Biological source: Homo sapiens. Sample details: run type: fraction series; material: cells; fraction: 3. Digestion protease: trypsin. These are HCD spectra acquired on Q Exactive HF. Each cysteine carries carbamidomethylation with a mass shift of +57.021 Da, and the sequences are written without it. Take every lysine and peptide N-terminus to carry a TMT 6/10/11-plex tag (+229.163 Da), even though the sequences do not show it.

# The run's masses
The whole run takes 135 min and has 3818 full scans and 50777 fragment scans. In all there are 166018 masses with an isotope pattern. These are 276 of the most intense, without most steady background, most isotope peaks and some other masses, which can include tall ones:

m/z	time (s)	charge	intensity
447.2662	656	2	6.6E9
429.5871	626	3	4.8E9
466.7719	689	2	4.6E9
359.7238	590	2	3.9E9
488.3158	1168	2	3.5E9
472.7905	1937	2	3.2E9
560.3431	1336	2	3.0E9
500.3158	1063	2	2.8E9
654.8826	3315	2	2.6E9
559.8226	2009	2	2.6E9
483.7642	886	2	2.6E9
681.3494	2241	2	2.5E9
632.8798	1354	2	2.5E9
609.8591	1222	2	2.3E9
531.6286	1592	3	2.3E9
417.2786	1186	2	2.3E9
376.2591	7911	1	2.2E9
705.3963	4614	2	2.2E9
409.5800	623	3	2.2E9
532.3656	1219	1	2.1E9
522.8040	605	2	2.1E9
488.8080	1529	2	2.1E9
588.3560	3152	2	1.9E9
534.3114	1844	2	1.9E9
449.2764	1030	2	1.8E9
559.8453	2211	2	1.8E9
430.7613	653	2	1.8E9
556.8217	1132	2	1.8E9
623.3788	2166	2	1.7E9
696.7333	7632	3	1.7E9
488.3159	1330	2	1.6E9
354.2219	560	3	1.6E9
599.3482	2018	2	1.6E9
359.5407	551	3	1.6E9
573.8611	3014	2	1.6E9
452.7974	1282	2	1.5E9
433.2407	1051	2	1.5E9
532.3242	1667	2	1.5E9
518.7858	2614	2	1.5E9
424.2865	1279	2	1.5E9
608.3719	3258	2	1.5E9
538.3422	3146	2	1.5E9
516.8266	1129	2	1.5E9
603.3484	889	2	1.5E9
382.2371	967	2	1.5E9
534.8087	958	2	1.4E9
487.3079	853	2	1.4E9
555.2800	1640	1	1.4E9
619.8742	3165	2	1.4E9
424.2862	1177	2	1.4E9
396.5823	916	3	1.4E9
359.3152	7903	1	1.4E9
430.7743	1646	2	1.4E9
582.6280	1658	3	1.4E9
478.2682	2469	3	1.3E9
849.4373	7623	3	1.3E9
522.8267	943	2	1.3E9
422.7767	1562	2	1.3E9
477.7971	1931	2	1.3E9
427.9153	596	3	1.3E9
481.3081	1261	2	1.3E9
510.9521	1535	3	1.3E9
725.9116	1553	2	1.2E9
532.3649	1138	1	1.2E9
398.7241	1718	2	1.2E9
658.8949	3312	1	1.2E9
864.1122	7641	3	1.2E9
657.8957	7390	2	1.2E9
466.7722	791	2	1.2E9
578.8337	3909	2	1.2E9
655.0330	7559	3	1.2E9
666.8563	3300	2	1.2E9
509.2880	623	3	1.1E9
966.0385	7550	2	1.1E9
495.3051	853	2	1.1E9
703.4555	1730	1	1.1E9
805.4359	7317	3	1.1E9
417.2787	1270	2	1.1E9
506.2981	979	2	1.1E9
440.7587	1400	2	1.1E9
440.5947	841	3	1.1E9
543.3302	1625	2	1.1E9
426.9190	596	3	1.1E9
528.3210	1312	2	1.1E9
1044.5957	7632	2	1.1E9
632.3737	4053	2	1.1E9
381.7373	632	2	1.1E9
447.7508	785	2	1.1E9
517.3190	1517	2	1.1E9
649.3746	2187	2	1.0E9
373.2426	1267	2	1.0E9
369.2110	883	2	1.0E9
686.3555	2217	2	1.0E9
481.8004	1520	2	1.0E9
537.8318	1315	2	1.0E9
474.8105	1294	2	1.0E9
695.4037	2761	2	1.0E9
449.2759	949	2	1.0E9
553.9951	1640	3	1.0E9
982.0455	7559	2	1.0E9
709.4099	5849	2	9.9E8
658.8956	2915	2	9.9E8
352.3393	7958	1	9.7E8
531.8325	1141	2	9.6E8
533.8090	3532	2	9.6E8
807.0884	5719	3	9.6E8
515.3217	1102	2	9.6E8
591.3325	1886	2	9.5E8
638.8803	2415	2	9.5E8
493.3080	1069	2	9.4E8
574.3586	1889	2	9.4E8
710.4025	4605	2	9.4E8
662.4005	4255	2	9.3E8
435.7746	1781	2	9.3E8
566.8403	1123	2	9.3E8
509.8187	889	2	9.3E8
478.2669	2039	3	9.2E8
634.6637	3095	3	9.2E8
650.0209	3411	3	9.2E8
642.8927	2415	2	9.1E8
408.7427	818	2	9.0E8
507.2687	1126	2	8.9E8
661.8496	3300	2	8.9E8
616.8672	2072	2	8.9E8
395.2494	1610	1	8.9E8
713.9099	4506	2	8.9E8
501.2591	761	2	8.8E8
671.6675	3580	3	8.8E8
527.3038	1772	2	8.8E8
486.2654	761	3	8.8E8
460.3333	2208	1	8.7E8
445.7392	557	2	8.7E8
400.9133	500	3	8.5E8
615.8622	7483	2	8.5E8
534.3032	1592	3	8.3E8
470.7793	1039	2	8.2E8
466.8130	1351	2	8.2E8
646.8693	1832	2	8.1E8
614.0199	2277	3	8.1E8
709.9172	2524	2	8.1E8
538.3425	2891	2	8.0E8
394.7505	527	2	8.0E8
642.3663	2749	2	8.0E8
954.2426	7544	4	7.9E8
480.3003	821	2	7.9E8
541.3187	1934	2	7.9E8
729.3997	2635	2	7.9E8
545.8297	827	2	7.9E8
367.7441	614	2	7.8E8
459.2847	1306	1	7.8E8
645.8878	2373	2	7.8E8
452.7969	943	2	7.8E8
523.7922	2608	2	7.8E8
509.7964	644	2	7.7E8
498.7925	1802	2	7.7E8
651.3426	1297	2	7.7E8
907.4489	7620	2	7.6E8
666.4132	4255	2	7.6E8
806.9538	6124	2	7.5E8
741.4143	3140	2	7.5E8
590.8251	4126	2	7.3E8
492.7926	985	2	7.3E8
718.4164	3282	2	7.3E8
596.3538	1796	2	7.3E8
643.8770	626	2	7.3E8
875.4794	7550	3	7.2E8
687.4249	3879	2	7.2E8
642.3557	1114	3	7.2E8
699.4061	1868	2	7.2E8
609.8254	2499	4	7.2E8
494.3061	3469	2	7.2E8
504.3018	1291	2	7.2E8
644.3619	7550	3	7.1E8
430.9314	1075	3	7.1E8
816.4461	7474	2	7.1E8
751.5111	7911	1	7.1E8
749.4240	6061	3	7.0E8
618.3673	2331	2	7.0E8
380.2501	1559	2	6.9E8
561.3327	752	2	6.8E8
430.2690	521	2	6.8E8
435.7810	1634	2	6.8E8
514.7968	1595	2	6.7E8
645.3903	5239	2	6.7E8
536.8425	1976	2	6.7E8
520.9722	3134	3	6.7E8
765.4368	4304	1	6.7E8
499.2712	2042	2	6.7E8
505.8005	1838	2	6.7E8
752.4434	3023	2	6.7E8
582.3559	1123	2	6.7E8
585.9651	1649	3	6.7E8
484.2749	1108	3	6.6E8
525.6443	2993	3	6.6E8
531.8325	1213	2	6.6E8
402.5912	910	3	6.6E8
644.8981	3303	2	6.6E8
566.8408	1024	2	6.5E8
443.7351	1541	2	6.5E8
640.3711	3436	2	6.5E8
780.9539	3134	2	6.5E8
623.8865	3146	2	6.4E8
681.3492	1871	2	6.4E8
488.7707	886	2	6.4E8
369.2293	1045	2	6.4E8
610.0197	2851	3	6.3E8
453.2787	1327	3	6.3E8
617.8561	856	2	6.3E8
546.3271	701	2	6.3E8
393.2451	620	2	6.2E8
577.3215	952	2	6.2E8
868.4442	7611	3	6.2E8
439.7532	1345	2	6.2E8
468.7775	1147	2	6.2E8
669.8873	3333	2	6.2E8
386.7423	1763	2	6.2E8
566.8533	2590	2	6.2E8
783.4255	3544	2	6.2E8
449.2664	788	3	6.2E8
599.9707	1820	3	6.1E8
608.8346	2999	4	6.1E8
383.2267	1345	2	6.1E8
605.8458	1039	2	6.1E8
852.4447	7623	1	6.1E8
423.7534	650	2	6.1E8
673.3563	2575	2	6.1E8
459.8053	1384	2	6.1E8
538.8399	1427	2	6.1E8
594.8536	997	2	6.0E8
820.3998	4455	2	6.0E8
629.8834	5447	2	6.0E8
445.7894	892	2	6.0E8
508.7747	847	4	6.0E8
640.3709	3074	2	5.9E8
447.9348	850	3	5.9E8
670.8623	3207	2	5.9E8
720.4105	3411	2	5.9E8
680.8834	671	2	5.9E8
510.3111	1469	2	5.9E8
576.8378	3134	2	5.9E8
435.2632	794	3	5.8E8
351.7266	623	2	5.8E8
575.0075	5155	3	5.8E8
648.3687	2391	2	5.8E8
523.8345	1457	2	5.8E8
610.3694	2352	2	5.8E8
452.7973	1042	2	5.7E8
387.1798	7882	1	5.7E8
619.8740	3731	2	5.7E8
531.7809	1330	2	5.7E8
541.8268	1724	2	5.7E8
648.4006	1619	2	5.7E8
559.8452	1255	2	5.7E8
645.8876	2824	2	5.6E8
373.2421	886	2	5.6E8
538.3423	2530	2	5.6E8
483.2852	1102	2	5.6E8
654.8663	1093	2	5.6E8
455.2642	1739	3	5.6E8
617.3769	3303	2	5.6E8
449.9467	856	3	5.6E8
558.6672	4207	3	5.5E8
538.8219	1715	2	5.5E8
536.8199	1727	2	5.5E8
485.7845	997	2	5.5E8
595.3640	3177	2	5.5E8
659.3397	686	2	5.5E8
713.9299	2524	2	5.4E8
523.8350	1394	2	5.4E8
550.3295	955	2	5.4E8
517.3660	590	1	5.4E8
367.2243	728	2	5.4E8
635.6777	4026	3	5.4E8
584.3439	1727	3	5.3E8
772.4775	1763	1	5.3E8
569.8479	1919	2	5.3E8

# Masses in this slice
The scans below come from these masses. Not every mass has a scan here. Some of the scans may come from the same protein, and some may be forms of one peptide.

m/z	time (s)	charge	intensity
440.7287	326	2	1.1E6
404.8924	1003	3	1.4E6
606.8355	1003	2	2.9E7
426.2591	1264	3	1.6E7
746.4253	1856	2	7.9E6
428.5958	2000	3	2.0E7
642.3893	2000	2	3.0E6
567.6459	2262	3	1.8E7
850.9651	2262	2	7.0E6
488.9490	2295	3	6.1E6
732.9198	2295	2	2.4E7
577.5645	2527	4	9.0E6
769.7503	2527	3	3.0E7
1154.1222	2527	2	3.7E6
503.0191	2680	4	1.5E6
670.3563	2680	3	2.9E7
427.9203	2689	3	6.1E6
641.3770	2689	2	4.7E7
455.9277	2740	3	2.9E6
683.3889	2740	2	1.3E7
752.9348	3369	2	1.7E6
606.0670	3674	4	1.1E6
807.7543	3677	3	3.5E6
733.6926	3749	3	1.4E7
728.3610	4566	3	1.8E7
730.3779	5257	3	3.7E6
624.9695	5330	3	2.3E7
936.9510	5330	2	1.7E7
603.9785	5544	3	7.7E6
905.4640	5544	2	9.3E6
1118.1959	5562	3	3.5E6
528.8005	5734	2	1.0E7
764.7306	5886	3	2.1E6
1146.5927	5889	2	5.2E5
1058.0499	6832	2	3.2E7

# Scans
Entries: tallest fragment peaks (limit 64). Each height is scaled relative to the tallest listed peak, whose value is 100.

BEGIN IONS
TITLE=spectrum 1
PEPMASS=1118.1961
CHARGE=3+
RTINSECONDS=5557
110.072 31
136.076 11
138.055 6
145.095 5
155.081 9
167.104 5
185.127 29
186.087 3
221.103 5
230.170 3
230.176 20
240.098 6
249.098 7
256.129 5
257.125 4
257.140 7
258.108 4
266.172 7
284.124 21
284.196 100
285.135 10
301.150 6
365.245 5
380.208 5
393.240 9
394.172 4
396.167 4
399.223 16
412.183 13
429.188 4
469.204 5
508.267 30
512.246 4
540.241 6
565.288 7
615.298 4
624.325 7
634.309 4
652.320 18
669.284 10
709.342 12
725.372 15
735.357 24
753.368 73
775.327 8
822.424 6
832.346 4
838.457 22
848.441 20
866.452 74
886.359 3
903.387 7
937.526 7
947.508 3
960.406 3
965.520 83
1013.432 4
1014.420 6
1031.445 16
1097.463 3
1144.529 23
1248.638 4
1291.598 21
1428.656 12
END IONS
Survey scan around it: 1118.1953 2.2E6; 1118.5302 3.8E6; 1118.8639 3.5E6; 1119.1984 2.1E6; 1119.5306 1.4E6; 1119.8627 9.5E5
Matched peaks: -
Likeliest peptide: no confident match

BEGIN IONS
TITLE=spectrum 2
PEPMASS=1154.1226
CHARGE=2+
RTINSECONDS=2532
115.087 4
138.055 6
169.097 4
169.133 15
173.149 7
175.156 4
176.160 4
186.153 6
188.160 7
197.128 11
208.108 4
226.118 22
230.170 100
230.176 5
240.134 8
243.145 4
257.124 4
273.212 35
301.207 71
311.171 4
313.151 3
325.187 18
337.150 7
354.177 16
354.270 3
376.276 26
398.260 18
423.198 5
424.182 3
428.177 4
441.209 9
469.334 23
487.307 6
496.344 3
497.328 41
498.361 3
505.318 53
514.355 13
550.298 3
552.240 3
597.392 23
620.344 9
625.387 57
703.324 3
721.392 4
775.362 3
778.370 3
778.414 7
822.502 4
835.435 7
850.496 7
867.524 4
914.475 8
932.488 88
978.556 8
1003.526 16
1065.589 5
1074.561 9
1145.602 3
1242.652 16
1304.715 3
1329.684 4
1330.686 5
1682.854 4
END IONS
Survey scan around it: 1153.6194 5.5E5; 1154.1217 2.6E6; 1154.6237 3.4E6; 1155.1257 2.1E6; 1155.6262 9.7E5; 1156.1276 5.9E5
Matched peaks: {"y1+ +K": 376.276, "y2+ +E": 505.318, "y3+ +D": 620.344, "y4+ +T": 721.392, "y5+ +G": 778.414, "y6+ +G": 835.435, "y7+ +P": 932.488, "y8+ +A": 1003.526, "y9+ +A": 1074.561, "y10+ +A": 1145.602, "y11+ +P": 1242.652, "y12+ +S": 1329.684, "y15+ +PQQ": 1682.854, "b1+ +A": 301.207, "b2+ +P": 398.260, "b3+ +V": 497.328, "b4+ +Q": 625.387, "b6+ +PQ": 850.496, "b7+ +Q": 978.556, "b8+ +S": 1065.589, "b11+ +PAA": 1304.715, "y2-H2O+": 487.307, "y7-H2O+": 914.475, "a1+": 273.212, "a3+": 469.334, "a4+": 597.392, "a6+": 822.502, "int. PA": 169.097, "int. PV-CO": 169.133, "int. PV": 197.128, "int. QP": 226.118, "int. PAA": 240.134, "int. QQ": 257.124, "int. PAAA": 311.171, "int. QSP": 313.151, "int. PVQ": 325.187, "int. QPQ": 354.177, "int. PGGTD": 428.177, "int. PQQS": 441.209, "int. PVQPQ": 550.298, "whole tag": 230.170, "y12+ isotope": 1330.686}
Likeliest peptide: APVQPQQSPAAAPGGTDEK
Conf.: 99%

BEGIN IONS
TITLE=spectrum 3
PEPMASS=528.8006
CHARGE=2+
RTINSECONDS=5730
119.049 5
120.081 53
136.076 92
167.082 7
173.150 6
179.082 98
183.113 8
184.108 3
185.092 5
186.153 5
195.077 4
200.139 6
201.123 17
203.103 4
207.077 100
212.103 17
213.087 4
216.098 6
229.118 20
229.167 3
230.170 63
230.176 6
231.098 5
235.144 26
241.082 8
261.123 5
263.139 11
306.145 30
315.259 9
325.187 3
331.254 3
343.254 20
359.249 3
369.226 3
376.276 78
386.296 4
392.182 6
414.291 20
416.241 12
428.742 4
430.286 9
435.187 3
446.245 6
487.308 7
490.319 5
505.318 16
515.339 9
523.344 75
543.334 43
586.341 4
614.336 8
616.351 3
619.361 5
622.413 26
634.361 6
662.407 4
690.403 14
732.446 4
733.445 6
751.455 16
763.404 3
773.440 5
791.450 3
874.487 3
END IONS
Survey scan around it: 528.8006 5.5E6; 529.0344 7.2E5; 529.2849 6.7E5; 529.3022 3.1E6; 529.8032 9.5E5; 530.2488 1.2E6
Matched peaks: -
Likeliest peptide: no peptide assigned
Several fragments fit a peptide of similar m/z: IAEFTTNLTEEEEK (4+), giving y1+ 376.276, b2+ 414.291, y2+ 505.318, b3+ 543.334, y3+ 634.361, b4+ 690.403, y4+ 763.404, b5+ 791.450

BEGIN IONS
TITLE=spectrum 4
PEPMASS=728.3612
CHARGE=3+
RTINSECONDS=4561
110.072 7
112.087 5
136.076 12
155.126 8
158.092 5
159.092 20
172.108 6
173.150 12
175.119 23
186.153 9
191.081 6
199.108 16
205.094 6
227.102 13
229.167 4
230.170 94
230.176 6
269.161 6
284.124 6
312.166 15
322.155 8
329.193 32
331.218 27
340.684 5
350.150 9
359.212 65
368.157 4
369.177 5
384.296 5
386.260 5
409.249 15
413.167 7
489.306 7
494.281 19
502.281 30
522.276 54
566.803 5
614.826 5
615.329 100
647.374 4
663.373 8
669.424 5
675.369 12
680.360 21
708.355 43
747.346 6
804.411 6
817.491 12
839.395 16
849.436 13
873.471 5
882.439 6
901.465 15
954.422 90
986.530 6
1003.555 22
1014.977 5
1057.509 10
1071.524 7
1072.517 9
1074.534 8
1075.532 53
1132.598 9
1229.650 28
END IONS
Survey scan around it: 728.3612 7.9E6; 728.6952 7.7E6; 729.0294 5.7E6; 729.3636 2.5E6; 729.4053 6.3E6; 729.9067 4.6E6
Matched peaks: {"y1+ +R": 175.119, "y3+ +PG": 329.193, "y5+ +MK": 817.491, "y5++": 409.249, "y7+ +GE": 1003.555, "y7++": 502.281, "y8+ +E": 1132.598, "y8++": 566.803, "y9+ +P": 1229.650, "y9++": 615.329, "b1+ +E": 359.212, "b2+ +Y": 522.276, "b3+ +W": 708.355, "b4+ +M": 839.395, "b5+ +D": 954.422, "y1-NH3+": 158.092, "y3-NH3+": 312.166, "y4-NH3+": 669.424, "y7-NH3+": 986.530, "a1+": 331.218, "a2+": 494.281, "a3+": 680.360, "int. PE-CO": 199.108, "int. PE": 227.102, "int. PEG": 284.124, "int. YW-CO": 322.155, "int. YW": 350.150, "int. PEGE": 413.167, "int. MK": 489.306, "int. GEMK": 675.369, "int. PEGEMK": 901.465, "imm. R-NH3": 112.087, "imm. Y": 136.076, "imm. W": 159.092, "whole tag": 230.170}
Likeliest peptide: EYWMDPEGEMKPGR
Conf.: 99%

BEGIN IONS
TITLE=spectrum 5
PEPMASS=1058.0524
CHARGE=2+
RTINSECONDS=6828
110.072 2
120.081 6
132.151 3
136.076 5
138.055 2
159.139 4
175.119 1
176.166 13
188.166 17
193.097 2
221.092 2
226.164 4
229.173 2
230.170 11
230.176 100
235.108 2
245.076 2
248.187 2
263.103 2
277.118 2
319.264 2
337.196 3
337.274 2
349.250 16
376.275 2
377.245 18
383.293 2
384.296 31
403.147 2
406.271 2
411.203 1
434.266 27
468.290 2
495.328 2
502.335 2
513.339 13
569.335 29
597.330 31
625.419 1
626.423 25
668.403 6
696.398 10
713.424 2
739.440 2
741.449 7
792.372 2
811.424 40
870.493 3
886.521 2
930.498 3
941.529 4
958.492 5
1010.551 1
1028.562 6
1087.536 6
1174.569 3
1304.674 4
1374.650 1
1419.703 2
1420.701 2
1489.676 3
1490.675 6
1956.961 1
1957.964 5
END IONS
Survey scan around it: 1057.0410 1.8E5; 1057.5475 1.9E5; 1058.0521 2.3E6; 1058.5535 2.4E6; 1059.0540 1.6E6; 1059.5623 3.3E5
Matched peaks: -
Likeliest peptide: not identified

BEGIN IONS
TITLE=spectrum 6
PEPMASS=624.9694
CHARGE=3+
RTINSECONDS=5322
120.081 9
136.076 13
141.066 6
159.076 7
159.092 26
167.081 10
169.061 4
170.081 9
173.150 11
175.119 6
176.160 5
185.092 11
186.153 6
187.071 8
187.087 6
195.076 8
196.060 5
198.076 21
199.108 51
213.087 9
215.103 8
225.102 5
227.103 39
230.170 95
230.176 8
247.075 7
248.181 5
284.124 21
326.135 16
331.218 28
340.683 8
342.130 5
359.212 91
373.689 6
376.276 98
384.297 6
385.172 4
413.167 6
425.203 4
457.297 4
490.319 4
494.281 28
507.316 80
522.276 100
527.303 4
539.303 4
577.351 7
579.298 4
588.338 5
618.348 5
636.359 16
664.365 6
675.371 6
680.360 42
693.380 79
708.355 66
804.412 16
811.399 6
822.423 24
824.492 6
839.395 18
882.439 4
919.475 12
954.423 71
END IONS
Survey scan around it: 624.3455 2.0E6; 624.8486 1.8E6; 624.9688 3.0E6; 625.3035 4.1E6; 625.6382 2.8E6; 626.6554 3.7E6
Against scan 4, the neutral mass is about 310.18 Da lighter. Recurring here: that scan's b1+, b2+, b3+, b4+ and b5+. Moved by the same mass: that scan's y5+ to 507.316 (y2+ here), y7+ to 693.380 (y4+ here), y8+ to 822.423 (y5+ here), y9+ to 919.475 (y6+ here).
Matched peaks: {"y1+ +K": 376.276, "y2+ +M": 507.316, "y3+ +E": 636.359, "y4+ +G": 693.380, "y5+ +E": 822.423, "y6+ +P": 919.475, "b1+ +E": 359.212, "b2+ +Y": 522.276, "b3+ +W": 708.355, "b4+ +M": 839.395, "b5+ +D": 954.423, "y3-H2O+": 618.348, "y4-H2O+": 675.371, "y5-H2O+": 804.412, "a1+": 331.218, "a2+": 494.281, "a3+": 680.360, "a4+": 811.399, "int. EG-CO": 159.076, "int. EG-H2O": 169.061, "int. DP-CO": 185.092, "int. EG": 187.071, "int. PE-CO": 199.108, "int. DP": 213.087, "int. PE": 227.103, "int. MD": 247.075, "int. PEG": 284.124, "int. DPE": 342.130, "int. PEGE": 413.167, "imm. Y": 136.076, "imm. W": 159.092, "whole tag": 230.170}
Likeliest peptide: EYWMDPEGEMK
Conf.: 99%

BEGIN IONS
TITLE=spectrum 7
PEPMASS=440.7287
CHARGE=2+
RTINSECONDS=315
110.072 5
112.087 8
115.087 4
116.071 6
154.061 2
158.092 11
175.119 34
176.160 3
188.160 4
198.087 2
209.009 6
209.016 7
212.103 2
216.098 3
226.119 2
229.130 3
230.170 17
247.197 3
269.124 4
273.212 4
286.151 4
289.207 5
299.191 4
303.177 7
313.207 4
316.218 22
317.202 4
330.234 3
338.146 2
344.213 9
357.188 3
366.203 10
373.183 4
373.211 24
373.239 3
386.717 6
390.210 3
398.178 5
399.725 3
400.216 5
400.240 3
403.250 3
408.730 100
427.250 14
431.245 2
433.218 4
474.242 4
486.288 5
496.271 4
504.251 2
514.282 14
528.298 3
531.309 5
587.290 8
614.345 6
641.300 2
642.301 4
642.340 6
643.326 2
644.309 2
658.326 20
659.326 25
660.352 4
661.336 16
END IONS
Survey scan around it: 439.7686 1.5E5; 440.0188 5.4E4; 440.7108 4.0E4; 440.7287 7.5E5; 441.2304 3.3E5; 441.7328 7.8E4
Matched peaks: {"y1+ +R": 175.119, "y3+ +AG": 303.177, "y4+ +S": 390.210, "y6+ +GG": 504.251, "y1-NH3+": 158.092, "y3-NH3+": 286.151, "y4-NH3+": 373.183, "b3-CH4SO+": 427.250, "b4-CH4SO+": 514.282, "b6-CH4SO+": 642.340, "p-CH4SO++": 408.730, "imm. R-NH3": 112.087, "whole tag": 230.170}
Likeliest peptide: M(+15.99)GGSAGR
Conf.: 70%

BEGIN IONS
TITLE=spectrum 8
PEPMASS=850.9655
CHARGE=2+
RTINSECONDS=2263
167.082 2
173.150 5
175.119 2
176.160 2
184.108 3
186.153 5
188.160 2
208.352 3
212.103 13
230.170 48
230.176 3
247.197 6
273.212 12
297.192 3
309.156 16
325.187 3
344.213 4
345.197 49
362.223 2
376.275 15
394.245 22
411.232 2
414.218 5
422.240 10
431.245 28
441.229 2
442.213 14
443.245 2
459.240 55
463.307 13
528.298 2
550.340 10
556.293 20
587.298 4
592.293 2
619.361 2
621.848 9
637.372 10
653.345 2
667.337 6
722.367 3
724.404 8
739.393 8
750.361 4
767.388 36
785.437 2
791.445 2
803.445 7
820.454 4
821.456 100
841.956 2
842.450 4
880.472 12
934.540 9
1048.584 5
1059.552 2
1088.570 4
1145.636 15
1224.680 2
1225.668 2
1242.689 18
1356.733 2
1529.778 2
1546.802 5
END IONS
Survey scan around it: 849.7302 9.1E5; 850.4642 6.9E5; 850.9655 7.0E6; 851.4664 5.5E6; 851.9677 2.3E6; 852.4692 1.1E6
Matched peaks: {"y1+ +K": 376.275, "y2+ +S": 463.307, "y3+ +S": 550.340, "y4+ +S": 637.372, "y5+ +S": 724.404, "y6+ +P": 821.456, "y6++": 411.232, "y7+ +I": 934.540, "y8+ +N": 1048.584, "y9+ +P": 1145.636, "y10+ +P": 1242.689, "y10++": 621.848, "y11+ +N": 1356.733, "b1+ +D": 345.197, "b2+ +N": 459.240, "b3+ +P": 556.293, "b4+ +P": 653.345, "b5+ +N": 767.388, "b6+ +I": 880.472, "y4-H2O+": 619.361, "y6-H2O+": 803.445, "y10-H2O+": 1224.680, "y10-NH3+": 1225.668, "b2-H2O+": 441.229, "b2-NH3+": 442.213, "b5-NH3+": 750.361, "a2+": 431.245, "a3+": 528.298, "a5+": 739.393, "p-H2O++": 841.956, "p-NH3++": 842.450, "int. NP-CO": 184.108, "int. NP": 212.103, "int. NPP": 309.156, "int. PNI": 325.187, "int. PPNI": 422.240, "whole tag": 230.170}
Likeliest peptide: DNPPNIPSSSSK
Conf.: 99%

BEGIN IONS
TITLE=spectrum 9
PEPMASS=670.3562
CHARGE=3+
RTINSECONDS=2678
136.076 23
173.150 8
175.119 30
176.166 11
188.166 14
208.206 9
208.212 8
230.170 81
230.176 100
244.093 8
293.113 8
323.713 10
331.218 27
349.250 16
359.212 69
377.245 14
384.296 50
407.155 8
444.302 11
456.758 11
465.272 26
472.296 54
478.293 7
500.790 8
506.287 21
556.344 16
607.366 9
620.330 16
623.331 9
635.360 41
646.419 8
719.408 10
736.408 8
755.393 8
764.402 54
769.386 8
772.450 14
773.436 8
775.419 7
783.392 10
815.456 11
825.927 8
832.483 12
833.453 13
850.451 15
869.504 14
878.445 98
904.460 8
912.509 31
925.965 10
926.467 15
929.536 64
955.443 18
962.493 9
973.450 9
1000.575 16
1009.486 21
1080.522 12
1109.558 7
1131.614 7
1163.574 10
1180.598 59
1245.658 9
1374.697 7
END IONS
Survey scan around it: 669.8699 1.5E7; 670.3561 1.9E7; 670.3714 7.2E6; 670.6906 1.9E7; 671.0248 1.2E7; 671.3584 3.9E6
Matched peaks: {"y1+ +R": 175.119, "y3+ +NK": 646.419, "y3++": 323.713, "y5+ +GE": 832.483, "y6+ +P": 929.536, "y6++": 465.272, "y7+ +A": 1000.575, "y7++": 500.790, "y8+ +M": 1131.614, "y9+ +N": 1245.658, "y9++": 623.331, "y10+ +E": 1374.697, "y11++ +Y": 769.386, "y12++ +I": 825.927, "b1+ +E": 359.212, "b2+ +I": 472.296, "b3+ +Y": 635.360, "b4+ +E": 764.402, "b5+ +N": 878.445, "b6+ +M": 1009.486, "b7+ +A": 1080.522, "y5-NH3+": 815.456, "y6-NH3+": 912.509, "y6-NH3++": 456.758, "a1+": 331.218, "a2+": 444.302, "a3+": 607.366, "a4+": 736.408, "a5+": 850.451, "int. EN": 244.093, "int. YE": 293.113, "int. YEN": 407.155, "imm. Y": 136.076, "whole tag": 230.170}
Likeliest peptide: EIYENMAPGENKR
Conf.: 99%

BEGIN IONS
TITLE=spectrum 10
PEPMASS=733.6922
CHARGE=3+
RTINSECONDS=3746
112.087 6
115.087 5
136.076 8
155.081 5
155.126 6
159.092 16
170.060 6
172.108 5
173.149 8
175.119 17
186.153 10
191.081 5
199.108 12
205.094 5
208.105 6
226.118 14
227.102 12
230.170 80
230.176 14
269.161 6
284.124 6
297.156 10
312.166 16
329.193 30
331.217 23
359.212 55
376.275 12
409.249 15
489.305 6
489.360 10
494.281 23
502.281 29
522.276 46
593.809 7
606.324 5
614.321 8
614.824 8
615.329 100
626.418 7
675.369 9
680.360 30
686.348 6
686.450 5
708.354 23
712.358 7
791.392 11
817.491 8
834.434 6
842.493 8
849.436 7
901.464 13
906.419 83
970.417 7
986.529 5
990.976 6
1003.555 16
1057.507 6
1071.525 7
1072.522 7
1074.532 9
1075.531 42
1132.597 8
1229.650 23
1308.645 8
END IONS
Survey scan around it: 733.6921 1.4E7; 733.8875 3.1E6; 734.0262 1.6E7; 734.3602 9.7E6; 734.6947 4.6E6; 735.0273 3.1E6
Against scan 4, the neutral mass is about 15.99 Da heavier. Recurring here: scan 4's y3+, y5+, y5++, y7+, y7++, y8+, y9+ and y9++. Moved by the same mass: that scan's b5+ to 970.417.
Matched peaks: {"y1+ +R": 175.119, "y3+ +PG": 329.193, "y4+ +K": 686.450, "y5+ +M": 817.491, "y5++": 409.249, "y7+ +GE": 1003.555, "y7++": 502.281, "y8+ +E": 1132.597, "y9+ +P": 1229.650, "y9++": 615.329, "b1+ +E": 359.212, "b2+ +Y": 522.276, "b3+ +W": 708.354, "b5+ +M(+15.99)D": 970.417, "y3-NH3+": 312.166, "y7-NH3+": 986.529, "y9-H2O++": 606.324, "b4-CH4SO+": 791.392, "b5-CH4SO+": 906.419, "a1+": 331.217, "a2+": 494.281, "a3+": 680.360, "p-CH4SO+++": 712.358, "int. PG": 155.081, "int. PE-CO": 199.108, "int. PE": 227.102, "int. PEG": 284.124, "int. MK": 489.305, "int. GEMK": 675.369, "int. PEGEMK": 901.464, "imm. R-NH3": 112.087, "imm. Y": 136.076, "imm. W": 159.092, "whole tag": 230.170}
Likeliest peptide: EYWM(+15.99)DPEGEMKPGR
Conf.: 99%

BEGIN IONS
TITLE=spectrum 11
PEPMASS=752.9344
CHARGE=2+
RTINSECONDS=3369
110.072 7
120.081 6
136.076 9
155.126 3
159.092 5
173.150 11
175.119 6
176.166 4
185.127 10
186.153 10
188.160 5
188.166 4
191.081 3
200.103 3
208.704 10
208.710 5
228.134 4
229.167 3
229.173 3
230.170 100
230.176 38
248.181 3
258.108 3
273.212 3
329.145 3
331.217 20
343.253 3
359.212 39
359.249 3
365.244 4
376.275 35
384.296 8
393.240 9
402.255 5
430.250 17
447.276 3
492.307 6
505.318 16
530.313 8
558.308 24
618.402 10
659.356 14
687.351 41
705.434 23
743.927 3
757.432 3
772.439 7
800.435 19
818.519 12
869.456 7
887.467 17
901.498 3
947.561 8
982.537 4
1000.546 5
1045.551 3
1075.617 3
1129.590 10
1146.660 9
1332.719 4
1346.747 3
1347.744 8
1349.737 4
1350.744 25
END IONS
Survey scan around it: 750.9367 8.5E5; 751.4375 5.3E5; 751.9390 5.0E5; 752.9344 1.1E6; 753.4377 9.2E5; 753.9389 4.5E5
Matched peaks: {"y1+ +K": 376.275, "y2+ +E": 505.318, "y3+ +L": 618.402, "y4+ +S": 705.434, "y5+ +L": 818.519, "y6+ +E": 947.561, "y7+ +Q": 1075.617, "y8+ +A": 1146.660, "b1+ +E": 359.212, "b2+ +A": 430.250, "b3+ +Q": 558.308, "b4+ +E": 687.351, "b5+ +L": 800.435, "b6+ +S": 887.467, "b7+ +L": 1000.546, "b8+ +E": 1129.590, "y1-NH3+": 359.249, "b6-H2O+": 869.456, "b7-H2O+": 982.537, "a1+": 331.217, "a2+": 402.255, "a3+": 530.313, "a4+": 659.356, "a5+": 772.439, "p-H2O++": 743.927, "int. AQ": 200.103, "int. QE": 258.108, "int. AQE": 329.145, "whole tag": 230.170}
Likeliest peptide: EAQELSLEK
Conf.: 99%

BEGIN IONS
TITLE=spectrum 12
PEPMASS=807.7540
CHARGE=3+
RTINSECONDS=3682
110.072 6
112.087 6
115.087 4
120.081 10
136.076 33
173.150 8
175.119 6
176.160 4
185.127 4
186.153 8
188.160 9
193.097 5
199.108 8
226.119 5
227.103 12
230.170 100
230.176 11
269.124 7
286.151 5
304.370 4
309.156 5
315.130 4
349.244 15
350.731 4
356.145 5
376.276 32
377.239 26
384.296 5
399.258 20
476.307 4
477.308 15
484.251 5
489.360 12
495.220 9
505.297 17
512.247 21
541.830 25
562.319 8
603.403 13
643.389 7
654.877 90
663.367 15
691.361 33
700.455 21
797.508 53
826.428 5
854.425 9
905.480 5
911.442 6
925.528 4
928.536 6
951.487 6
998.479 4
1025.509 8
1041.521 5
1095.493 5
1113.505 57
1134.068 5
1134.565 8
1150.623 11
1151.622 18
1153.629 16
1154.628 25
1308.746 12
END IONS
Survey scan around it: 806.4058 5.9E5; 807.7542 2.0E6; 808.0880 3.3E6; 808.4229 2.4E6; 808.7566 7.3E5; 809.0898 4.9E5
Matched peaks: {"y1+ +K": 376.276, "y2+ +L": 489.360, "y3+ +N": 603.403, "y4+ +P": 700.455, "y4++": 350.731, "y5+ +P": 797.508, "y5++": 399.258, "y6++ +R": 477.308, "y7++ +E": 541.830, "y9+ +PE": 1308.746, "y9++": 654.877, "b1+ +F": 377.239, "b2+ +Q": 505.297, "b3+ +G": 562.319, "b4+ +E": 691.361, "b5+ +Y": 854.425, "b6+ +G": 911.442, "b7+ +S": 998.479, "b8+ +D": 1113.505, "b8-H2O+": 1095.493, "a1+": 349.244, "a4+": 663.367, "a5+": 826.428, "int. PE-CO": 199.108, "int. PE": 227.103, "int. ER": 286.151, "int. PPN": 309.156, "int. QGE": 315.130, "int. PEE": 356.145, "int. PEER": 512.247, "imm. R-NH3": 112.087, "imm. F": 120.081, "imm. Y": 136.076, "whole tag": 230.170}
Likeliest peptide: FQGEYGSDPEERPPNLK
Conf.: 99%

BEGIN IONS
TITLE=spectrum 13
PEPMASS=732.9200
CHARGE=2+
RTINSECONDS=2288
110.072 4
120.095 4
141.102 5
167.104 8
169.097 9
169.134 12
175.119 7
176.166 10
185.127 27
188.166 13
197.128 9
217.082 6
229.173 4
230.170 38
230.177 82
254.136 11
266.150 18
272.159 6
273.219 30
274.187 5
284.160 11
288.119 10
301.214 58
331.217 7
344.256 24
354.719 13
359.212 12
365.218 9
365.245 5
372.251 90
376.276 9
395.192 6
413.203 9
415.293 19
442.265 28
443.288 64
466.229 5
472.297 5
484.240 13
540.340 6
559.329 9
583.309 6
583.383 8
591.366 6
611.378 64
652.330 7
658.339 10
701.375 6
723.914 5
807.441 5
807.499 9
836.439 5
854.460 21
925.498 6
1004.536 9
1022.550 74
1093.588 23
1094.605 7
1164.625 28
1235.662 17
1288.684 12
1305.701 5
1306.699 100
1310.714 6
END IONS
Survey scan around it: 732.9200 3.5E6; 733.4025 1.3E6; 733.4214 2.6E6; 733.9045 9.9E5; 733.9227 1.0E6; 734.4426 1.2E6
Matched peaks: {"y1+ +K": 376.276, "y3+ +SQ": 591.366, "y5+ +SE": 807.441, "b1+ +E": 359.212, "b2+ +L": 472.297, "b3+ +S": 559.329, "a1+": 331.217, "p-H2O++": 723.914, "whole tag": 230.170}
Likeliest peptide: ELSVSESQK
Conf.: 90%

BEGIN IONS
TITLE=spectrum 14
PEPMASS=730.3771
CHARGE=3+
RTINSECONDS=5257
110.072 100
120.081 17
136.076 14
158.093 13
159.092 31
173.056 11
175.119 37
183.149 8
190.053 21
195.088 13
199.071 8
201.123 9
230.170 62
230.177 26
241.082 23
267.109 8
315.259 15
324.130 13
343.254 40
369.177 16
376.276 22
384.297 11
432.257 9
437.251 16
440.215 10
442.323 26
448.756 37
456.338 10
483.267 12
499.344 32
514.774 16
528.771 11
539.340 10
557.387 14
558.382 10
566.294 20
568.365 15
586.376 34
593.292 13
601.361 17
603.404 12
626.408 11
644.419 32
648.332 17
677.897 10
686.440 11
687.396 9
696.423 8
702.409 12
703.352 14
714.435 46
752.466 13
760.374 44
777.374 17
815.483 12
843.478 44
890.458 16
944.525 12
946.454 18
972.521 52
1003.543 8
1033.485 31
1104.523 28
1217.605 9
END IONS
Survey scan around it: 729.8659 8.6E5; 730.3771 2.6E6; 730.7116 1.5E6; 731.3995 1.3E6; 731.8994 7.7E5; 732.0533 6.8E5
Matched peaks: {"y1+ +R": 175.119, "y3+ +YV": 437.251, "y4+ +E": 566.294, "y5+ +H": 703.352, "y6+ +G": 760.374, "y7+ +W": 946.454, "y8+ +S": 1033.485, "y9+ +A": 1104.523, "y10+ +L": 1217.605, "b1+ +L": 343.254, "b2+ +V": 442.323, "b3+ +G": 499.344, "b4+ +S": 586.376, "b5+ +Q": 714.435, "b6+ +E": 843.478, "b7+ +E": 972.521, "y1-NH3+": 158.093, "b4-H2O+": 568.365, "b5-H2O+": 696.423, "a1+": 315.259, "a4+": 558.382, "a5+": 686.440, "a6+": 815.483, "a7+": 944.525, "int. GH": 195.088, "int. HE": 267.109, "int. GHE": 324.130, "imm. H": 110.072, "imm. Y": 136.076, "imm. W": 159.092, "whole tag": 230.170}
Likeliest peptide: LVGSQEELASWGHEYVR
Conf.: 99%

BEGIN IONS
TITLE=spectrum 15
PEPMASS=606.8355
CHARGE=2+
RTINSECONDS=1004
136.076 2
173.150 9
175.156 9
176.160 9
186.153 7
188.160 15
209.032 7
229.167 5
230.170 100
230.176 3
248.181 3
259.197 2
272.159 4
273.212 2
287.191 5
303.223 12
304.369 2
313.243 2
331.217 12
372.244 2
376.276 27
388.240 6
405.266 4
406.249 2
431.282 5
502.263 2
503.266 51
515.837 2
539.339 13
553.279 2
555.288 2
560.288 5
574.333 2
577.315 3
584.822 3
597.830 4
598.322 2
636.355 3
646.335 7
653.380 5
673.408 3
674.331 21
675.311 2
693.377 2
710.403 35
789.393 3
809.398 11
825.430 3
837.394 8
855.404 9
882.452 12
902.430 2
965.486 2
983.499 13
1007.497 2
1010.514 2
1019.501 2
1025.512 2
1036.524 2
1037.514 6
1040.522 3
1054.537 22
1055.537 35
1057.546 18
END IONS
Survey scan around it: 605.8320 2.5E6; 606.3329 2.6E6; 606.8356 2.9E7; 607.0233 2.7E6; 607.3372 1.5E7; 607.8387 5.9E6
Matched peaks: {"y1+ +K": 376.276, "y2+ +Y": 539.339, "y3+ +N": 653.380, "y4+ +G": 710.403, "y5+ +D": 825.430, "y6+ +G": 882.452, "b1+ +T": 331.217, "b2+ +G": 388.240, "b3+ +D": 503.266, "b4+ +G": 560.288, "b5+ +N": 674.331, "b6+ +Y": 837.394, "y3-NH3+": 636.355, "y4-NH3+": 693.377, "a1+": 303.223, "a5+": 646.335, "a6+": 809.398, "p-H2O++": 597.830, "p-NH3++": 598.322, "imm. Y": 136.076, "whole tag": 230.170}
Likeliest peptide: TGDGNYK
Conf.: 99%

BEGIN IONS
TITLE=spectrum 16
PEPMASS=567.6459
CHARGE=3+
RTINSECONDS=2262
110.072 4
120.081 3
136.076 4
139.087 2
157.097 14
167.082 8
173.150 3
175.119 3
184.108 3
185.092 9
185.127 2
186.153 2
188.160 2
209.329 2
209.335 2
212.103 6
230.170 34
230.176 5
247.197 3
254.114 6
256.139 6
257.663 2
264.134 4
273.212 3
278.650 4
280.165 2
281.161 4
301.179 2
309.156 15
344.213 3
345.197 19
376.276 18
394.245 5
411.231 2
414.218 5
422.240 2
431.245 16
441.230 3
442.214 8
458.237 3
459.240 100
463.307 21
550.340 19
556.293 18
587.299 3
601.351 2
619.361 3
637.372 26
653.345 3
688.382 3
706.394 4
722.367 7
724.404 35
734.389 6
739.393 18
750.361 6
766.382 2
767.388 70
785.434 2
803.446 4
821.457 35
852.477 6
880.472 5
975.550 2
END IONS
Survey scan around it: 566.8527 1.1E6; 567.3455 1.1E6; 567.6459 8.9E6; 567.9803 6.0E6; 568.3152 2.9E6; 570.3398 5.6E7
Same neutral mass as scan 8, at another charge and at about the same time. Shared peaks include that scan's b6+, y1+, y2+, y3+, y4+, y5+, y6+ and y6++.
Matched peaks: {"y1+ +K": 376.276, "y2+ +S": 463.307, "y3+ +S": 550.340, "y4+ +S": 637.372, "y5+ +S": 724.404, "y6+ +P": 821.457, "y6++": 411.231, "b1+ +D": 345.197, "b2+ +N": 459.240, "b3+ +P": 556.293, "b4+ +P": 653.345, "b5+ +N": 767.388, "b6+ +I": 880.472, "y4-H2O+": 619.361, "y5-H2O+": 706.394, "y6-H2O+": 803.446, "b2-H2O+": 441.230, "b2-NH3+": 442.214, "b5-NH3+": 750.361, "a2+": 431.245, "a5+": 739.393, "a6+": 852.477, "int. PS-CO": 157.097, "int. PS-H2O": 167.082, "int. NP-CO": 184.108, "int. PS": 185.092, "int. NP": 212.103, "int. NPP": 309.156, "int. PPNI": 422.240, "whole tag": 230.170}
Likeliest peptide: DNPPNIPSSSSK
Conf.: 99%

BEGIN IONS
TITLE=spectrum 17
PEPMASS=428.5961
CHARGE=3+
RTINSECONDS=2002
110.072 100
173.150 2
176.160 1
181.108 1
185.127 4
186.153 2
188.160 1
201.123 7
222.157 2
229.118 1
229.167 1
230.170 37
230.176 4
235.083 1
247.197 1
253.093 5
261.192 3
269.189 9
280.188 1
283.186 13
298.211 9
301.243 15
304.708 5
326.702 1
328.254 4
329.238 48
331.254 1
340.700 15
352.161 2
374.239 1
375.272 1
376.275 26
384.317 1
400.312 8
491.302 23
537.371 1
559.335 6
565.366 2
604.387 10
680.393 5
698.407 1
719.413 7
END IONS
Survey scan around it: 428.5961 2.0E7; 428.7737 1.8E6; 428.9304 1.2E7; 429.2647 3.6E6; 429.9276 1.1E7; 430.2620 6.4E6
Matched peaks: {"y1+ +K": 376.275, "y2+ +D": 491.302, "y3+ +L": 604.387, "y4+ +D": 719.413, "b1+ +V": 329.238, "b3+ +VH": 565.366, "b3++": 283.186, "b4+ +D": 680.393, "b4++": 340.700, "a1+": 301.243, "a2+": 400.312, "a3+": 537.371, "int. DL-CO": 201.123, "int. DL": 229.118, "int. HD": 253.093, "int. VHD": 352.161, "imm. H": 110.072, "whole tag": 230.170}
Likeliest peptide: VVHDLDK
Conf.: 99%

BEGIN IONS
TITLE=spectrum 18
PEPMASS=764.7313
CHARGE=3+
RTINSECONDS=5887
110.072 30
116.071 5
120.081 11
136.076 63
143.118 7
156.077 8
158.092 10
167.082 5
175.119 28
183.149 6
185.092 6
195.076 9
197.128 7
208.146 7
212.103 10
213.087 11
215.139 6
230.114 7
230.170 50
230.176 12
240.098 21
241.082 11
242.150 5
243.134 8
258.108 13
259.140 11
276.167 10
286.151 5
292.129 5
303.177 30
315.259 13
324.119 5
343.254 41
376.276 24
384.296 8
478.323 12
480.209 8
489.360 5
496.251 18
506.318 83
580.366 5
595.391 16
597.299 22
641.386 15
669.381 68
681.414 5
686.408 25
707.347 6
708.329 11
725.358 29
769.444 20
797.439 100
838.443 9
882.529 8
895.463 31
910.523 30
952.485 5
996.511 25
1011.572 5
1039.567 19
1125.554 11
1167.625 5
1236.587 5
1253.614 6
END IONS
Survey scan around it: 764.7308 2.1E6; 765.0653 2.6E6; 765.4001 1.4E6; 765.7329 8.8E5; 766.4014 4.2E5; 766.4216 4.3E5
Matched peaks: {"y1+ +R": 175.119, "y2+ +T": 276.167, "y4+ +GY": 496.251, "y5+ +T": 597.299, "y6+ +Q": 725.358, "y7+ +I": 838.443, "y8+ +G": 895.463, "y9+ +T": 996.511, "y10+ +E": 1125.554, "y11+ +Q": 1253.614, "b1+ +L": 343.254, "b2+ +Y": 506.318, "b3+ +Y": 669.381, "b4+ +Q": 797.439, "b5+ +L": 910.523, "b6+ +E": 1039.567, "b7+ +Q": 1167.625, "y1-NH3+": 158.092, "y2-NH3+": 259.140, "y6-H2O+": 707.347, "y6-NH3+": 708.329, "y11-NH3+": 1236.587, "a1+": 315.259, "a2+": 478.323, "a3+": 641.386, "a4+": 769.444, "a5+": 882.529, "a6+": 1011.572, "int. QT-H2O": 212.103, "int. LE-CO": 215.139, "int. QT": 230.114, "int. EQ-H2O": 240.098, "int. QL": 242.150, "int. LE": 243.134, "int. EQ": 258.108, "int. YQ": 292.129, "imm. Y": 136.076, "whole tag": 230.170}
Likeliest peptide: LYYQLEQETGIQTGYTR
Conf.: 99%

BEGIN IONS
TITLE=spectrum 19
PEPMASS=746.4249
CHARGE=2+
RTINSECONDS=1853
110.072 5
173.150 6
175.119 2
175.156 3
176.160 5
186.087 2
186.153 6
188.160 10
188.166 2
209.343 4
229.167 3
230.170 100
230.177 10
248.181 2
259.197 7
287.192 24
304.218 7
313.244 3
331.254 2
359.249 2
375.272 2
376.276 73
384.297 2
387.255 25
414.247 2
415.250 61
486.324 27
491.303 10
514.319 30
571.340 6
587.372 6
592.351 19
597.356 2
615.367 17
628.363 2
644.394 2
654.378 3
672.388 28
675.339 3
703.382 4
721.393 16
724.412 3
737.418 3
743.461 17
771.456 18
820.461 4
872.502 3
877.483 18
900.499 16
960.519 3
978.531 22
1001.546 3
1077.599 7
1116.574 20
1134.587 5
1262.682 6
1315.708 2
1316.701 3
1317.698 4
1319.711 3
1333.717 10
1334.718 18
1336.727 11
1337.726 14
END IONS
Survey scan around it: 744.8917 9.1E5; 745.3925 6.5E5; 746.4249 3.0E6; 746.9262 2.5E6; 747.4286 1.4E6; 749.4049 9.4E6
Matched peaks: {"y1+ +K": 376.276, "y2+ +D": 491.303, "y3+ +T": 592.351, "y4+ +E": 721.393, "y5+ +V": 820.461, "y6+ +G": 877.483, "y7+ +T": 978.531, "y8+ +V": 1077.599, "b1+ +G": 287.192, "b2+ +Q": 415.250, "b3+ +V": 514.319, "b4+ +T": 615.367, "b5+ +G": 672.388, "b6+ +V": 771.456, "b7+ +E": 900.499, "b8+ +T": 1001.546, "b9+ +D": 1116.574, "y1-NH3+": 359.249, "y4-H2O+": 703.382, "y7-H2O+": 960.519, "b4-H2O+": 597.356, "b5-H2O+": 654.378, "a1+": 259.197, "a2+": 387.255, "a3+": 486.324, "a4+": 587.372, "a5+": 644.394, "a6+": 743.461, "a7+": 872.502, "p-H2O++": 737.418, "whole tag": 230.170}
Likeliest peptide: GQVTGVETDK
Conf.: 99%

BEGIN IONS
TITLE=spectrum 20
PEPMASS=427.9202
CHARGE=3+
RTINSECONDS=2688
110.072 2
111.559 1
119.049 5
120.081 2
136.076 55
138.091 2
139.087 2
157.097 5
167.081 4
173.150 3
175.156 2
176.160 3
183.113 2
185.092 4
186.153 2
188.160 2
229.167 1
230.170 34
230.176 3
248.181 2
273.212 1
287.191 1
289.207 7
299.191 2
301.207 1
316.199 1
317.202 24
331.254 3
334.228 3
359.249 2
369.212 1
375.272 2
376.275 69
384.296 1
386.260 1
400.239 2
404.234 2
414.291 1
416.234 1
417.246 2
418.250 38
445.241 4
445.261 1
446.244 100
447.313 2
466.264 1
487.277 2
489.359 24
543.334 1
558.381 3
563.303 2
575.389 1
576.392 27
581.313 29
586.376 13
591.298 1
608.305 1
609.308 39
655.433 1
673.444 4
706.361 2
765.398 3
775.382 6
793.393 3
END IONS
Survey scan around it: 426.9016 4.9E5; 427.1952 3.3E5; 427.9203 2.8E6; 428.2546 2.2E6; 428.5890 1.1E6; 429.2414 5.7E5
Matched peaks: {"y1+ +K": 376.275, "y2+ +I": 489.359, "y3+ +S": 576.392, "y4+ +P": 673.444, "b1+ +S": 317.202, "b2+ +E": 446.244, "b3+ +Y": 609.308, "b4+ +P": 706.361, "b5+ +S": 793.393, "y1-NH3+": 359.249, "y3-H2O+": 558.381, "y4-H2O+": 655.433, "b3-H2O+": 591.298, "b5-H2O+": 775.382, "a1+": 289.207, "a2+": 418.250, "a3+": 581.313, "a5+": 765.398, "int. PS-CO": 157.097, "int. PS-H2O": 167.081, "int. PS": 185.092, "imm. Y": 136.076, "whole tag": 230.170}
Likeliest peptide: SEYPSIK
Conf.: 99%

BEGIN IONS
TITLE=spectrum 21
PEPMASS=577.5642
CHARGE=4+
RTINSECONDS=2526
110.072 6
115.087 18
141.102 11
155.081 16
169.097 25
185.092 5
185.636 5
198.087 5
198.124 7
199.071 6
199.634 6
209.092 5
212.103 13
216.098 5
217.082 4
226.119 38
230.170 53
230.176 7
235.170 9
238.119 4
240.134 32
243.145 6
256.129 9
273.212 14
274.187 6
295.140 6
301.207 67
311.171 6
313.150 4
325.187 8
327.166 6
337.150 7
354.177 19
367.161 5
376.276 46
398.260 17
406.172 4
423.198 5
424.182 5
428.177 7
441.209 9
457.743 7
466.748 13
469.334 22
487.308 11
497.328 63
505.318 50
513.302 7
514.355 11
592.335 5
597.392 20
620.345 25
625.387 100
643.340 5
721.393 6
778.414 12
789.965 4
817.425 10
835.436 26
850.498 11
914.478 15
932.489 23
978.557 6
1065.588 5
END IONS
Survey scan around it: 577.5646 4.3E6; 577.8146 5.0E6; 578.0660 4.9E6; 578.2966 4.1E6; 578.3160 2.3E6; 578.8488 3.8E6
The same neutral mass as scan 2, in a different charge state and at about the same time. The peaks in common include scan 2's b8+, y1+, y2+, y3+, y4+, y5+, y6+ and y7+.
Matched peaks: {"y1+ +K": 376.276, "y2+ +E": 505.318, "y3+ +D": 620.345, "y4+ +T": 721.393, "y5+ +G": 778.414, "y6+ +G": 835.436, "y7+ +P": 932.489, "y7++": 466.748, "b1+ +A": 301.207, "b2+ +P": 398.260, "b3+ +V": 497.328, "b4+ +Q": 625.387, "b6+ +PQ": 850.498, "b7+ +Q": 978.557, "b8+ +S": 1065.588, "y2-H2O+": 487.308, "y6-H2O+": 817.425, "y7-H2O+": 914.478, "y7-H2O++": 457.743, "a1+": 273.212, "a3+": 469.334, "a4+": 597.392, "int. PA-CO": 141.102, "int. PG": 155.081, "int. PA": 169.097, "int. SP": 185.092, "int. QS-H2O": 198.087, "int. QP-CO": 198.124, "int. TD-H2O": 199.071, "int. PGG": 212.103, "int. QS": 216.098, "int. TD": 217.082, "int. QP": 226.119, "int. SPA-H2O": 238.119, "int. PAA": 240.134, "int. SPA": 256.129, "int. QSP-H2O": 295.140, "int. PAAA": 311.171, "int. QSP": 313.150, "int. PVQ": 325.187, "int. SPAA": 327.166, "int. QPQ": 354.177, "int. PGGTD": 428.177, "int. PQQS": 441.209, "whole tag": 230.170}
Likeliest peptide: APVQPQQSPAAAPGGTDEK
Conf.: 99%

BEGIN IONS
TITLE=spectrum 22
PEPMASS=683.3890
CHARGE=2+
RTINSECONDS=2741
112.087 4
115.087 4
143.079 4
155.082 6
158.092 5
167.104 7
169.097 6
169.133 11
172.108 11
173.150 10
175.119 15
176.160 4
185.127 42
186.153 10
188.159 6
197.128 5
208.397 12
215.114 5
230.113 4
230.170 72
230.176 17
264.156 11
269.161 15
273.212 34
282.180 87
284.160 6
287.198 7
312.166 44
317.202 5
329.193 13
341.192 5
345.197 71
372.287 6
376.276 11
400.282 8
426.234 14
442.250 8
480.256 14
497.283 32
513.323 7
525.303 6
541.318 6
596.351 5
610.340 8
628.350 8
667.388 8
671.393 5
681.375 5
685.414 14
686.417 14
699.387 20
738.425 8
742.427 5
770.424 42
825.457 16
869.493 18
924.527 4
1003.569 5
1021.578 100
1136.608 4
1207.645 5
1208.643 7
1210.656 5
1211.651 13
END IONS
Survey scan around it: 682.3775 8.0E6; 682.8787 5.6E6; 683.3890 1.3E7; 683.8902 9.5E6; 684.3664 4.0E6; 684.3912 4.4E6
Matched peaks: {"y1+ +R": 175.119, "y3+ +PG": 329.193, "y5+ +PA": 497.283, "y6+ +V": 596.351, "y7+ +A": 667.388, "y8+ +A": 738.425, "y9+ +S": 825.457, "y10+ +V": 924.527, "y11+ +P": 1021.578, "b1+ +D": 345.197, "b2+ +P": 442.250, "b3+ +V": 541.318, "b4+ +S": 628.350, "b5+ +A": 699.387, "b6+ +A": 770.424, "b7+ +V": 869.493, "y1-NH3+": 158.092, "y2-NH3+": 215.114, "y3-NH3+": 312.166, "y5-NH3+": 480.256, "y11-H2O+": 1003.569, "b4-H2O+": 610.340, "b5-H2O+": 681.375, "a1+": 317.202, "a3+": 513.323, "a5+": 671.393, "a6+": 742.427, "int. PG": 155.082, "int. PA": 169.097, "int. PV-CO": 169.133, "int. PV": 197.128, "int. SAA": 230.113, "int. PVS": 284.160, "int. PVSAA": 426.234, "int. PVSAAV": 525.303, "imm. R-NH3": 112.087, "whole tag": 230.170}
Likeliest peptide: DPVSAAVPAPGR
Conf.: 99%

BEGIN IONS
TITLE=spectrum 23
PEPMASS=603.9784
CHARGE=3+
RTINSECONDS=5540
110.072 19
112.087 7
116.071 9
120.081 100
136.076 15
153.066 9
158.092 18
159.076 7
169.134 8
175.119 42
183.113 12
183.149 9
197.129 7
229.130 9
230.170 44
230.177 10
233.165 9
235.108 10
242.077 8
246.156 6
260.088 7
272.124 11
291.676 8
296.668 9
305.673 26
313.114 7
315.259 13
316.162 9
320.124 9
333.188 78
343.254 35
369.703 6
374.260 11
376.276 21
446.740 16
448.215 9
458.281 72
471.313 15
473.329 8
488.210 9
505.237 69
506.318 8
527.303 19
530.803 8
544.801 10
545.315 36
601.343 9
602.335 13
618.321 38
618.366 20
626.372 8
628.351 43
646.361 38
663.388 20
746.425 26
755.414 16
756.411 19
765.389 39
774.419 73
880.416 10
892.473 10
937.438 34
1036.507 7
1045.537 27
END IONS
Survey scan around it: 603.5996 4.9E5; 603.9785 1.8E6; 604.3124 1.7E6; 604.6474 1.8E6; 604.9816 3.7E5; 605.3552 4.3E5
Matched peaks: {"y1+ +R": 175.119, "y2+ +A": 246.156, "y3+ +S": 333.188, "y4+ +D": 448.215, "y5+ +G": 505.237, "y6+ +L": 618.321, "y7+ +F": 765.389, "y8+ +D": 880.416, "y9+ +G": 937.438, "y10+ +V": 1036.507, "b1+ +L": 343.254, "b2+ +D": 458.281, "b3+ +S": 545.315, "b4+ +T": 646.361, "b5+ +Q": 774.419, "b8+ +VGD": 1045.537, "y1-NH3+": 158.092, "y2-NH3+": 229.130, "y3-NH3+": 316.162, "y5-NH3+": 488.210, "b3-H2O+": 527.303, "b4-H2O+": 628.351, "b5-H2O+": 756.411, "a1+": 315.259, "a4+": 618.366, "a5+": 746.425, "int. SA": 159.076, "int. GDS-H2O": 242.077, "int. GDS": 260.088, "int. VGD": 272.124, "int. GDF": 320.124, "imm. R-NH3": 112.087, "imm. F": 120.081, "whole tag": 230.170}
Likeliest peptide: LDSTQVGDFLGDSAR
Conf.: 99%

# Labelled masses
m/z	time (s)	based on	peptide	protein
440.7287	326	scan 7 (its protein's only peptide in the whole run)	M(+15.99)GGSAGR (uncertain)	SOCS7, if the peptide is right (rests on one peptide)
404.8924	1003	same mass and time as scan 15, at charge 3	TGDGNYK	SCD
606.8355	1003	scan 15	TGDGNYK	SCD
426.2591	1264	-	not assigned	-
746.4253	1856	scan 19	GQVTGVETDK	PDPR
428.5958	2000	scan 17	VVHDLDK	OXA1L
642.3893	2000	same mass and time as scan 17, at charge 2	VVHDLDK	OXA1L
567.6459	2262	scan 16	DNPPNIPSSSSK	OXA1L
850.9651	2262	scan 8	DNPPNIPSSSSK	OXA1L
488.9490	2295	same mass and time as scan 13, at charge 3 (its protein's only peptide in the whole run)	ELSVSESQK	METTL18 (rests on one peptide)
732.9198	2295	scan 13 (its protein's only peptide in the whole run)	ELSVSESQK	METTL18 (rests on one peptide)
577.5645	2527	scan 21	APVQPQQSPAAAPGGTDEK	PSMD2
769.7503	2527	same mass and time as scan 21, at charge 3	APVQPQQSPAAAPGGTDEK	PSMD2
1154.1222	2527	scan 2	APVQPQQSPAAAPGGTDEK	PSMD2
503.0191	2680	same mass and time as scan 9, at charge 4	EIYENMAPGENKR	PSMD2
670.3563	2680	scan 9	EIYENMAPGENKR	PSMD2
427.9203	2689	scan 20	SEYPSIK	NPC2
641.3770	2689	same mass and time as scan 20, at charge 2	SEYPSIK	NPC2
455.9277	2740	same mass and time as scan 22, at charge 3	DPVSAAVPAPGR	ARHGAP17
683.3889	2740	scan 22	DPVSAAVPAPGR	ARHGAP17
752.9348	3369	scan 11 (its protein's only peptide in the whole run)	EAQELSLEK	TRABD (rests on one peptide)
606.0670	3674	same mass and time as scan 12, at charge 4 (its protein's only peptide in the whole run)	FQGEYGSDPEERPPNLK	UTP25 (rests on one peptide)
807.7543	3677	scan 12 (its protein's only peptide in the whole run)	FQGEYGSDPEERPPNLK	UTP25 (rests on one peptide)
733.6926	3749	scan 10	EYWM(+15.99)DPEGEMKPGR	SUB1
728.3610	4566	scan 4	EYWMDPEGEMKPGR	SUB1
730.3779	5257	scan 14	LVGSQEELASWGHEYVR	PSMD2
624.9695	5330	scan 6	EYWMDPEGEMK	SUB1
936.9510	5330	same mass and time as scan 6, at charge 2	EYWMDPEGEMK	SUB1
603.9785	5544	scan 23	LDSTQVGDFLGDSAR	ARFGEF2
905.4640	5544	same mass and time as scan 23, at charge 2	LDSTQVGDFLGDSAR	ARFGEF2
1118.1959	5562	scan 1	not assigned	-
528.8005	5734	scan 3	not assigned	-
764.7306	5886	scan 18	LYYQLEQETGIQTGYTR	PDPR
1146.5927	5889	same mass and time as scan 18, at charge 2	LYYQLEQETGIQTGYTR	PDPR
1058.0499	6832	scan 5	not assigned	-

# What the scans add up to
- Scans 2, 9, 14 and 21: 3 peptides of 26S proteasome non-ATPase regulatory subunit 2 (PSMD2, Q13200). These scans cover residues 9-27, 108-120 and 144-160 of its 908 residues.
- Scans 4, 6 and 10: 2 peptides of Activated RNA polymerase II transcriptional coactivator p15 (SUB1, P53999). These scans cover residues 87-100 of its 127 residues.
- Scans 8, 16 and 17: 2 peptides of Mitochondrial inner membrane protein OXA1L (OXA1L, Q15070). These scans cover residues 348-354 and 412-423 of its 435 residues.
- Scans 18 and 19: 2 peptides of Pyruvate dehydrogenase phosphatase regulatory subunit, mitochondrial (PDPR, Q8NCN5). These scans cover residues 108-124 and 220-229 of its 879 residues.